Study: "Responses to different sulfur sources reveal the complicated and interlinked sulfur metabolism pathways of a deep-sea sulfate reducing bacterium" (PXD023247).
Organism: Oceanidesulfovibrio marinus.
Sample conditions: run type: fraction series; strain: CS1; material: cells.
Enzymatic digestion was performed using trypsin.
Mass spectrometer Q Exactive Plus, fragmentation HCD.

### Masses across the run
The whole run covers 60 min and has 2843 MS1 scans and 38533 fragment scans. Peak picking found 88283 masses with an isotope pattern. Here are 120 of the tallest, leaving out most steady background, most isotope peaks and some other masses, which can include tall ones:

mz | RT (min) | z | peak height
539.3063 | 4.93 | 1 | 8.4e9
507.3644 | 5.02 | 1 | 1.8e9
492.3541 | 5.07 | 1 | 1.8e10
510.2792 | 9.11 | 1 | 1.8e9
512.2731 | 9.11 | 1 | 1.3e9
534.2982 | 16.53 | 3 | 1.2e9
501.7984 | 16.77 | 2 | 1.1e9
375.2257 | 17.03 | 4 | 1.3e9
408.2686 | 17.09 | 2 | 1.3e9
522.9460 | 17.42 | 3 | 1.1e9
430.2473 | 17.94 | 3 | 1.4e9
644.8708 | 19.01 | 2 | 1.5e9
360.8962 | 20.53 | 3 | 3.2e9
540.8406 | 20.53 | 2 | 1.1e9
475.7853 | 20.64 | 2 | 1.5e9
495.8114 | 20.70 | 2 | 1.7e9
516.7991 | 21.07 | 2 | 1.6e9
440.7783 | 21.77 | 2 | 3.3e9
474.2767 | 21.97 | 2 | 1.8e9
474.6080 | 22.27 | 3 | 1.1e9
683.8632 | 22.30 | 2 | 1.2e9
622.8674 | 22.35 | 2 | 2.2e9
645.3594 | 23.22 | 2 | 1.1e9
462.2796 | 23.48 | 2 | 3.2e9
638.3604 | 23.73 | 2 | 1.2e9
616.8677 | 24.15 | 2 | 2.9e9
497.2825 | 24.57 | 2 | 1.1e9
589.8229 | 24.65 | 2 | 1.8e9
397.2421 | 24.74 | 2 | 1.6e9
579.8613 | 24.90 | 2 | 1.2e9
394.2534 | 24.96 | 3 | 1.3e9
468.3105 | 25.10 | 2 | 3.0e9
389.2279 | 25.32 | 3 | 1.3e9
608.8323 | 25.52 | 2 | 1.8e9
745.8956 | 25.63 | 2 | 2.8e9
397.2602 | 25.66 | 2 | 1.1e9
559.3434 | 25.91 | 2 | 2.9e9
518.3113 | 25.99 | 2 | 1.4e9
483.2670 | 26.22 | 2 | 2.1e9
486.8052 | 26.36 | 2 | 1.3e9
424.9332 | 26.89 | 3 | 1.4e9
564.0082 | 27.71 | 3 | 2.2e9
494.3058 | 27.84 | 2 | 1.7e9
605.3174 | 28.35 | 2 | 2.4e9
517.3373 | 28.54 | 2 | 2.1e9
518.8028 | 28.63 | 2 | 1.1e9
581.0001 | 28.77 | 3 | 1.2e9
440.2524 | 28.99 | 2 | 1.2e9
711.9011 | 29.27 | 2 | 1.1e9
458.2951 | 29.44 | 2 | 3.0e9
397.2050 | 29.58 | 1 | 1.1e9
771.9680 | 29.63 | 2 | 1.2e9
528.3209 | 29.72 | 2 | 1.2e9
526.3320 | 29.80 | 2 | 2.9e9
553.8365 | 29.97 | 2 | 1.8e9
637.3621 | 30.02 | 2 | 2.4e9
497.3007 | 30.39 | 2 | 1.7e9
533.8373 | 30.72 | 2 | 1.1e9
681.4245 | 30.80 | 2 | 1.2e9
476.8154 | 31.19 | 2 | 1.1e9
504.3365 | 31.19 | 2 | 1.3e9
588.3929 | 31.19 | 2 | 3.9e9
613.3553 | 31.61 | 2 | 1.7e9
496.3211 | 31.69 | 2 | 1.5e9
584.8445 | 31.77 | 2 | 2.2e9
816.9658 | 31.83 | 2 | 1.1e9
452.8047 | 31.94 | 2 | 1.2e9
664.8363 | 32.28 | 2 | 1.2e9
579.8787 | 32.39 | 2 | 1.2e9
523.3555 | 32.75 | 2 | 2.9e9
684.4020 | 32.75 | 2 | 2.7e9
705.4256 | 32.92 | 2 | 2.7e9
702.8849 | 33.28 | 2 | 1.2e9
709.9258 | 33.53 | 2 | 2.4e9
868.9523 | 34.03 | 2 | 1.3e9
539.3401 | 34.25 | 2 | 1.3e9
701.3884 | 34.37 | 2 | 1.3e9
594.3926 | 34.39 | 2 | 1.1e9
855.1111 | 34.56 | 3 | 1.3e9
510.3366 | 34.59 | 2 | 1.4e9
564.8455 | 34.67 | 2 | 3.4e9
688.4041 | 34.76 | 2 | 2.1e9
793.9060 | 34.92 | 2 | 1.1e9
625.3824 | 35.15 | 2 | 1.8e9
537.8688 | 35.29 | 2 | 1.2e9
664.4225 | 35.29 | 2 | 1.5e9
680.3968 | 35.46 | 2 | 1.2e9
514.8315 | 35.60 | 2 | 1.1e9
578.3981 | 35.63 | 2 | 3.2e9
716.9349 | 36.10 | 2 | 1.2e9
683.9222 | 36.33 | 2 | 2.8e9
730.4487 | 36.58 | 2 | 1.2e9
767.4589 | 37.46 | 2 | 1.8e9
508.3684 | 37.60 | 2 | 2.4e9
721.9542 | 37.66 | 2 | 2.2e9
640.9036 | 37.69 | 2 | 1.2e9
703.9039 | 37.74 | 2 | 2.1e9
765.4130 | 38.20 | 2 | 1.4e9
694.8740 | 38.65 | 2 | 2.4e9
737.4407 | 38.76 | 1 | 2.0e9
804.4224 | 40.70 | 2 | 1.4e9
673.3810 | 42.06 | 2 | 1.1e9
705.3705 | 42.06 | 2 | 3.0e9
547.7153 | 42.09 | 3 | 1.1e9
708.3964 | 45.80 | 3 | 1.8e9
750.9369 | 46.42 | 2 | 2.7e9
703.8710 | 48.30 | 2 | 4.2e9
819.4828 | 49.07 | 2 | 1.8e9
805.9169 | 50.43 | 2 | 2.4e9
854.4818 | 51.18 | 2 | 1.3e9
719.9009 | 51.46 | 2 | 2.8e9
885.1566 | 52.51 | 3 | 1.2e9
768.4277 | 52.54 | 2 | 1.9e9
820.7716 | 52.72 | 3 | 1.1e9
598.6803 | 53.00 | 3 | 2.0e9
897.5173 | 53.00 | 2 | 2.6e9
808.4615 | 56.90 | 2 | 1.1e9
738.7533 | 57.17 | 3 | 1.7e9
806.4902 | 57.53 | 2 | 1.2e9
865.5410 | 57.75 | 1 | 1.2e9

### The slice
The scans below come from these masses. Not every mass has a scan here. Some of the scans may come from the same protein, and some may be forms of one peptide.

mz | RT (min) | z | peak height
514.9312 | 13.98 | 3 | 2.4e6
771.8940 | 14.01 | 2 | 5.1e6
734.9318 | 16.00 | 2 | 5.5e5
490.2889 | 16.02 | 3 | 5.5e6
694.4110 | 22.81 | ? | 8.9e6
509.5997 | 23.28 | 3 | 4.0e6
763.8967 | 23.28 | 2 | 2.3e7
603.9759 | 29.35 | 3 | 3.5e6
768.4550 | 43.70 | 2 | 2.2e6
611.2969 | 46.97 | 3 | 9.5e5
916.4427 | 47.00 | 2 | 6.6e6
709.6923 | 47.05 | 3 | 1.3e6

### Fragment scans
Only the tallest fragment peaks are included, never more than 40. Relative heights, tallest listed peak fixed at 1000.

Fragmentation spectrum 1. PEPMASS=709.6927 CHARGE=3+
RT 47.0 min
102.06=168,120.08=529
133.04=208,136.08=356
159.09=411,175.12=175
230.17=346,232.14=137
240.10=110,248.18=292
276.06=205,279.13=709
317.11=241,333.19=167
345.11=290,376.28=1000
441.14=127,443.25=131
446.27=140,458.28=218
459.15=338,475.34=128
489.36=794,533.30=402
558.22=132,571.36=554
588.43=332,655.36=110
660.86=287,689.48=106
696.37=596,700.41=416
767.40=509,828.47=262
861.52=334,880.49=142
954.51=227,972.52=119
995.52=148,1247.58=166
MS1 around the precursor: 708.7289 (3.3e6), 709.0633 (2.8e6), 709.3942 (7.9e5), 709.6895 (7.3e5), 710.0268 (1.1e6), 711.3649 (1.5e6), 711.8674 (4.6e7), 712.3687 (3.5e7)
Fragment matches: 175.12 -> y1 +R | 232.14 -> y2 +G | 333.19 -> y3 +T | 446.27 -> y4 +L | 533.30 -> y5 +S | 696.37 -> y6 +Y | 767.40 -> y7 +A | 880.49 -> y8 +L | 995.52 -> y9 +D | 458.28 -> b2 +[TMT6plex]-DL | 571.36 -> b3 +I | 700.41 -> b4 +E | 828.47 -> b5 +Q | 972.52 -> b7 +GS | 1247.58 -> b9 +C[Carbamidomethyl]D | 954.51 -> b7-H2O | 102.06 -> immonium E | 133.04 -> immonium C(cam) | 136.08 -> immonium Y | 230.17 -> whole tag
Top candidate: [TMT6plex]-DLIEQGSC[Carbamidomethyl]DLAYSLTGR
Estimated probability: 99%
Next best: -
From: PilT/PilU family type 4a pilus ATPase (DQK91_14980, A0A6P1ZDQ2)

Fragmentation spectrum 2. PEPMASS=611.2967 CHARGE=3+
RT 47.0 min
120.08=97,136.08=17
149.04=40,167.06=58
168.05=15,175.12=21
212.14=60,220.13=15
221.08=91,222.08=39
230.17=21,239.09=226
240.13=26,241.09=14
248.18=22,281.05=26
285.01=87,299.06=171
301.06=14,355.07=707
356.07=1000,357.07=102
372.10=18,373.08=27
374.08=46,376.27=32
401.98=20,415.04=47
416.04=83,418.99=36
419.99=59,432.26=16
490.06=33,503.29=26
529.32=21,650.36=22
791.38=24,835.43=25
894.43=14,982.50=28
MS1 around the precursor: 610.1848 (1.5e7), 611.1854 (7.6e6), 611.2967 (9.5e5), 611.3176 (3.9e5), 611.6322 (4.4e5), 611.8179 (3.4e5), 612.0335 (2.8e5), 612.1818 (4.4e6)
Fragment matches: 175.12 -> y1 +R | 432.26 -> y4 +SGL | 503.29 -> y5 +A | 650.36 -> y6 +F | 894.43 -> y8 +DE | 529.32 -> b3 +[TMT6plex]-ELG | 791.38 -> b5 +M[Oxidation]D | 120.08 -> immonium F | 230.17 -> whole tag
Top candidate: [TMT6plex]-ELGM[Oxidation]DFDEFASGLR
Estimated probability: 90%
Next best: -
From: PilT/PilU family type 4a pilus ATPase (DQK91_14980, A0A6P1ZDQ2)

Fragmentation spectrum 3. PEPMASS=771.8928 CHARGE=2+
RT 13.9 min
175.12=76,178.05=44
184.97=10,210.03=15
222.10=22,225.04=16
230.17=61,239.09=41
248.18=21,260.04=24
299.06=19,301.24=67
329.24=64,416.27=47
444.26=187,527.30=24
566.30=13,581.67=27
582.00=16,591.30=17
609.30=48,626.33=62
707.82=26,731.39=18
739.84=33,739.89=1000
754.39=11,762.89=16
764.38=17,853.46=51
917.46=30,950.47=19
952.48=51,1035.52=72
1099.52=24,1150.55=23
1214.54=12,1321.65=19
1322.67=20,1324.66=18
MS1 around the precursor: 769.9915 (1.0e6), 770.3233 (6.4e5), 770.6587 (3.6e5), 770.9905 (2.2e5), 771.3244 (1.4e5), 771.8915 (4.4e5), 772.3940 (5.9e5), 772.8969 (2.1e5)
Fragment matches: 175.12 -> y1 +R | 626.33 -> y5 | 754.39 -> y6 +Q | 952.48 -> y8 +PT | 1099.52 -> y9 +M[Oxidation] | 1214.54 -> y10 +D | 329.24 -> b1 +[TMT6plex]-V | 444.26 -> b2 +D | 591.30 -> b3 +M[Oxidation] | 917.46 -> b6 +PTQ | 609.30 -> y5-NH3 | 1035.52 -> y9-CH4SO | 1150.55 -> y10-CH4SO | 527.30 -> b3-CH4SO | 853.46 -> b6-CH4SO | 301.24 -> a1 | 416.27 -> a2 | 739.89 -> precursor-CH4SO^2 | 762.89 -> precursor-H2O^2 | 230.17 -> whole tag
Top candidate: [TMT6plex]-VDM[Oxidation]PTQPPQER
Estimated probability: 99%
Next best: -
From: Glutamate synthase (NADPH), homotetrameric (gltA, A0A6P1ZBI1)

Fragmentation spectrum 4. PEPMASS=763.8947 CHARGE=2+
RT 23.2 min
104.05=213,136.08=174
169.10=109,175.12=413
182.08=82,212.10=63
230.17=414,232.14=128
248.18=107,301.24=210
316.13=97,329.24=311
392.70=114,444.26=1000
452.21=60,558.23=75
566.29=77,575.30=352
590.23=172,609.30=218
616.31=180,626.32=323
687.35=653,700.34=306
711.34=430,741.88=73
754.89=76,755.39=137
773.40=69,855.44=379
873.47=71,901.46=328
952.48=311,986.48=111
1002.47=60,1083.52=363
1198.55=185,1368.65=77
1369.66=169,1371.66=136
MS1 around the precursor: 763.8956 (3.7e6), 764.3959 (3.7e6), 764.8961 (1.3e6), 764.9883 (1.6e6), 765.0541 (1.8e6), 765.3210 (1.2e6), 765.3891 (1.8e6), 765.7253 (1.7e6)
Relative to scan 3, the neutral mass is about 16.00 Da lighter. Recurring here: scan 3's b1, b2, y1, y5 and y8. Shifted by that mass: scan 3's b3 to 575.30, b6 to 901.46, y9 to 1083.52, y10 to 1198.55.
Fragment matches: 175.12 -> y1 +R | 626.32 -> y5 | 952.48 -> y8 +PTQ | 1083.52 -> y9 +M | 1198.55 -> y10 +D | 329.24 -> b1 +[TMT6plex]-V | 444.26 -> b2 +D | 575.30 -> b3 +M | 773.40 -> b5 +PT | 901.46 -> b6 +Q | 609.30 -> y5-NH3 | 301.24 -> a1 | 873.47 -> a6 | 754.89 -> precursor-H2O^2 | 755.39 -> precursor-NH3^2 | 452.21 -> PPQE internal | 104.05 -> immonium M | 230.17 -> whole tag
Top candidate: [TMT6plex]-VDMPTQPPQER
Estimated probability: 99%
Next best: -
From: Glutamate synthase (NADPH), homotetrameric (gltA, A0A6P1ZBI1)

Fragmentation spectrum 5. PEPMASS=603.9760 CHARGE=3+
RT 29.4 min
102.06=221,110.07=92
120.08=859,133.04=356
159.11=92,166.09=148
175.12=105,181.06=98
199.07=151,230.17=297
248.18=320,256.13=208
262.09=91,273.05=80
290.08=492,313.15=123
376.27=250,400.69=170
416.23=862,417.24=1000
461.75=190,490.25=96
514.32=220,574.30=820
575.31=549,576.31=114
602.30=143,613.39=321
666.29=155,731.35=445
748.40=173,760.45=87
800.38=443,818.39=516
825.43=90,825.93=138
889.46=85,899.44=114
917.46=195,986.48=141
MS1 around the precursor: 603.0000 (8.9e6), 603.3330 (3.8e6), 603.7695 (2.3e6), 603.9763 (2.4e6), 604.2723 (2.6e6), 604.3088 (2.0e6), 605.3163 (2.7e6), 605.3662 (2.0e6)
Fragment matches: 175.12 -> y1 +R | 666.29 -> y6 | 514.32 -> b3 +[TMT6plex]-NVA | 613.39 -> b4 +V | 760.45 -> b5 +F | 120.08 -> immonium F | 230.17 -> whole tag
Top candidate: [TMT6plex]-NVAVFGGGNVAM[Oxidation]DSAR
Estimated probability: 90%
Next best: -
From: Glutamate synthase (NADPH), homotetrameric (gltA, A0A6P1ZBI1)

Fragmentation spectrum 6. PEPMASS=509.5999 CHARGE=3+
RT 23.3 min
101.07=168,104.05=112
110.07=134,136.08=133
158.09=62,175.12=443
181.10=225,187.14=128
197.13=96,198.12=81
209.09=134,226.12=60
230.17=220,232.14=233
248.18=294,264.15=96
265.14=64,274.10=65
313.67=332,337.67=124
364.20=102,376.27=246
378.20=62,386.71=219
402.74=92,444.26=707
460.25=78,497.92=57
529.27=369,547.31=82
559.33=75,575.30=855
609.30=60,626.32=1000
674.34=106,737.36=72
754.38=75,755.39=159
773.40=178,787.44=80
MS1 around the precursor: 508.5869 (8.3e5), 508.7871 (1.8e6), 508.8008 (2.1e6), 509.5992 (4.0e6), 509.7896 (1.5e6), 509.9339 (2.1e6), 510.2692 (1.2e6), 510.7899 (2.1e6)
Same neutral mass as scan 4, in a different charge state and at about the same time. The peaks in common include scan 4's b2, b3, b5, y1 and y5.
Fragment matches: 175.12 -> y1 +R | 529.27 -> y4 +PQE | 265.14 -> y4^2 | 626.32 -> y5 +P | 313.67 -> y5^2 | 754.38 -> y6 +Q | 444.26 -> b2 +[TMT6plex]-VD | 575.30 -> b3 +M | 773.40 -> b5 +PT | 158.09 -> y1-NH3 | 609.30 -> y5-NH3 | 737.36 -> y6-NH3 | 755.39 -> b5-H2O | 547.31 -> a3 | 198.12 -> QP-CO internal | 226.12 -> QP internal | 101.07 -> immonium Q | 104.05 -> immonium M | 230.17 -> whole tag
Top candidate: [TMT6plex]-VDMPTQPPQER
Estimated probability: 99%
Next best: -
From: Glutamate synthase (NADPH), homotetrameric (gltA, A0A6P1ZBI1)

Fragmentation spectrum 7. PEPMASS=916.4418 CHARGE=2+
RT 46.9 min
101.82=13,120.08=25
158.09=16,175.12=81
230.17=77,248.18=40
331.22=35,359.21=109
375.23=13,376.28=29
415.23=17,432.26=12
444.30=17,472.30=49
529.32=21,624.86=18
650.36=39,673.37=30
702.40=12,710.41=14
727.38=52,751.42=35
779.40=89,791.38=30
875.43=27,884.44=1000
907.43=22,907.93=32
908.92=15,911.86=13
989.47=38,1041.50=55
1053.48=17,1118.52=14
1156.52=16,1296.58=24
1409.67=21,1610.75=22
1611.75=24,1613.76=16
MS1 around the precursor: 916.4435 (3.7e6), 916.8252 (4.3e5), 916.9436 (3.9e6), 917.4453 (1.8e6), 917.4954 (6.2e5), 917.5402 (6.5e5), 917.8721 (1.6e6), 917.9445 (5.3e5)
The same neutral mass as scan 2, at another charge and at about the same time. Recurring here: that scan's b3, b5, y1, y4 and y6.
Fragment matches: 175.12 -> y1 +R | 432.26 -> y4 +SGL | 650.36 -> y6 +FA | 779.40 -> y7 +E | 1041.50 -> y9 +FD | 1156.52 -> y10 +D | 359.21 -> b1 +[TMT6plex]-E | 472.30 -> b2 +L | 529.32 -> b3 +G | 791.38 -> b5 +M[Oxidation]D | 1053.48 -> b7 +FD | 158.09 -> y1-NH3 | 415.23 -> y4-NH3 | 1296.58 -> y12-CH4SO | 1409.67 -> y13-CH4SO | 727.38 -> b5-CH4SO | 989.47 -> b7-CH4SO | 1118.52 -> b8-CH4SO | 331.22 -> a1 | 444.30 -> a2 | 884.44 -> precursor-CH4SO^2 | 907.43 -> precursor-H2O^2 | 907.93 -> precursor-NH3^2 | 120.08 -> immonium F | 230.17 -> whole tag
Top candidate: [TMT6plex]-ELGM[Oxidation]DFDEFASGLR
Estimated probability: 99%
Next best: -
From: PilT/PilU family type 4a pilus ATPase (DQK91_14980, A0A6P1ZDQ2)

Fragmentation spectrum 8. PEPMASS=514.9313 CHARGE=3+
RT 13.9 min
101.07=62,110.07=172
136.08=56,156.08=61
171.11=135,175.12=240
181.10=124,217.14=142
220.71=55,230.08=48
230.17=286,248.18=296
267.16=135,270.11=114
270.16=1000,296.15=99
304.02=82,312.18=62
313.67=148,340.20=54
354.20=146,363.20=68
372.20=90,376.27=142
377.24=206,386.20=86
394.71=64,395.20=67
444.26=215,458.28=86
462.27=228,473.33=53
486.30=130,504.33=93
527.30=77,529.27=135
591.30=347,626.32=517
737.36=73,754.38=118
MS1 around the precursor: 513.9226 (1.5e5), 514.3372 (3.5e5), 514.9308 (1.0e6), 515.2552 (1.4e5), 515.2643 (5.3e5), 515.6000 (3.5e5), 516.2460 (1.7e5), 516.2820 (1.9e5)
Same neutral mass as scan 3, in a different charge state and at about the same time. Shared peaks include that scan's b2, b3, y1, y5 and y6.
Fragment matches: 175.12 -> y1 +R | 529.27 -> y4 +PQE | 626.32 -> y5 +P | 313.67 -> y5^2 | 754.38 -> y6 +Q | 444.26 -> b2 +[TMT6plex]-VD | 591.30 -> b3 +M[Oxidation] | 737.36 -> y6-NH3 | 527.30 -> b3-CH4SO | 101.07 -> immonium Q | 230.17 -> whole tag
Top candidate: [TMT6plex]-VDM[Oxidation]PTQPPQER
Estimated probability: 99%
Next best: -
From: Glutamate synthase (NADPH), homotetrameric (gltA, A0A6P1ZBI1)

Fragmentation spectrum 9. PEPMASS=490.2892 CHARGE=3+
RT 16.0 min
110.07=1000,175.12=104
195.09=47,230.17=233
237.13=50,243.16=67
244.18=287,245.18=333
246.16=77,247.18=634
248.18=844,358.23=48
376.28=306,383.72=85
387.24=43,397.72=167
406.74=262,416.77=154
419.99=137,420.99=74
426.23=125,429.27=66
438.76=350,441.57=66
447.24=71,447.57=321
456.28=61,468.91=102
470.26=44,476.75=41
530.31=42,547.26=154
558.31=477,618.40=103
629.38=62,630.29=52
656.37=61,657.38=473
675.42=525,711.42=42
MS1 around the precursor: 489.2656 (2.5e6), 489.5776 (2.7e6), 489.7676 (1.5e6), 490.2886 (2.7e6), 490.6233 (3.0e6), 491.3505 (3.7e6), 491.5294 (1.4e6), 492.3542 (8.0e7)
Fragment matches: 376.28 -> y1 +K[TMT6plex] | 245.18 -> y2^2 +L | 618.40 -> y3 +E | 675.42 -> y4 +G | 406.74 -> y5^2 +H | 456.28 -> y6^2 +V | 358.23 -> b1 +[TMT6plex]-Q | 429.27 -> b2 +A | 558.31 -> b3 +E | 657.38 -> b4 +V | 397.72 -> b5^2 +H | 426.23 -> b6^2 +G | 530.31 -> a3 | 629.38 -> a4 | 195.09 -> HG internal | 237.13 -> VH internal | 110.07 -> immonium H | 230.17 -> whole tag
Top candidate: [TMT6plex]-QAEVHGELK[TMT6plex]
Estimated probability: 99%
Next best: -
From: PilT/PilU family type 4a pilus ATPase (DQK91_14980, A0A6P1ZDQ2)

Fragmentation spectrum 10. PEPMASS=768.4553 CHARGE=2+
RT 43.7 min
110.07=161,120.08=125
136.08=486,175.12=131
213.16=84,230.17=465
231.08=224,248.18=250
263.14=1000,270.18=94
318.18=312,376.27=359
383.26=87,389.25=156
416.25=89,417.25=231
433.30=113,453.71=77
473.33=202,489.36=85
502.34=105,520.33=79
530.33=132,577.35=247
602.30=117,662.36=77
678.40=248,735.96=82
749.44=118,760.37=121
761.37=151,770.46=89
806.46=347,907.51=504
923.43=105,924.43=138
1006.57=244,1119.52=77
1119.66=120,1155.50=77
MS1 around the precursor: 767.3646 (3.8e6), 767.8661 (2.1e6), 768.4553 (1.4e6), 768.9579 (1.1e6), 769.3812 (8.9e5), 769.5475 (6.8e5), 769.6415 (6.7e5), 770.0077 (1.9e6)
Fragment matches: 376.27 -> y1 +K[TMT6plex] | 433.30 -> y2 +G | 520.33 -> y3 +S | 577.35 -> y4 +G | 678.40 -> y5 +T | 749.44 -> y6 +A | 806.46 -> y7 +G | 907.51 -> y8 +T | 1006.57 -> y9 +V | 1119.66 -> y10 +L | 318.18 -> b3 +FGL | 417.25 -> b4 +V | 530.33 -> b5 +L | 389.25 -> a4 | 502.34 -> a5 | 213.16 -> LV internal | 270.18 -> GLV internal | 383.26 -> GLVL internal | 120.08 -> immonium F | 230.17 -> whole tag
Top candidate: FGLVLVTGATGSGK[TMT6plex]
Estimated probability: 99%
Next best: -
From: PilT/PilU family type 4a pilus ATPase (DQK91_14980, A0A6P1ZDQ2)

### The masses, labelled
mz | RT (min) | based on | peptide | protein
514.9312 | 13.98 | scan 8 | [TMT6plex]-VDM[Oxidation]PTQPPQER | gltA
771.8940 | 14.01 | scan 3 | [TMT6plex]-VDM[Oxidation]PTQPPQER | gltA
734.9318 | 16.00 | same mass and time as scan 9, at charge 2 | [TMT6plex]-QAEVHGELK[TMT6plex] | PilT/PilU family type 4a pilus ATPase (A0A6P1ZDQ2)
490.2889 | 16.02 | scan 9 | [TMT6plex]-QAEVHGELK[TMT6plex] | PilT/PilU family type 4a pilus ATPase (A0A6P1ZDQ2)
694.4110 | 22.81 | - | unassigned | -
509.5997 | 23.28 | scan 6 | [TMT6plex]-VDMPTQPPQER | gltA
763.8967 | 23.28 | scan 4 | [TMT6plex]-VDMPTQPPQER | gltA
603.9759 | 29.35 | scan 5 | [TMT6plex]-NVAVFGGGNVAM[Oxidation]DSAR | gltA
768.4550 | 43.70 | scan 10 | FGLVLVTGATGSGK[TMT6plex] | PilT/PilU family type 4a pilus ATPase (A0A6P1ZDQ2)
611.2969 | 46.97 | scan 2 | [TMT6plex]-ELGM[Oxidation]DFDEFASGLR | PilT/PilU family type 4a pilus ATPase (A0A6P1ZDQ2)
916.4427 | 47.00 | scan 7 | [TMT6plex]-ELGM[Oxidation]DFDEFASGLR | PilT/PilU family type 4a pilus ATPase (A0A6P1ZDQ2)
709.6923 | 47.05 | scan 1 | [TMT6plex]-DLIEQGSC[Carbamidomethyl]DLAYSLTGR | PilT/PilU family type 4a pilus ATPase (A0A6P1ZDQ2)

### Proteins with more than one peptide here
- Scans 1, 2, 7, 9 and 10: 4 peptides of PilT/PilU family type 4a pilus ATPase (DQK91_14980, A0A6P1ZDQ2). These scans cover residues 32-40, 73-89, 134-147 and 188-201 of its 389 residues.
- Scans 3, 4, 5, 6 and 8: 2 peptides of Glutamate synthase (NADPH), homotetrameric (gltA, A0A6P1ZBI1). These scans cover residues 19-29 and 299-314 of its 483 residues.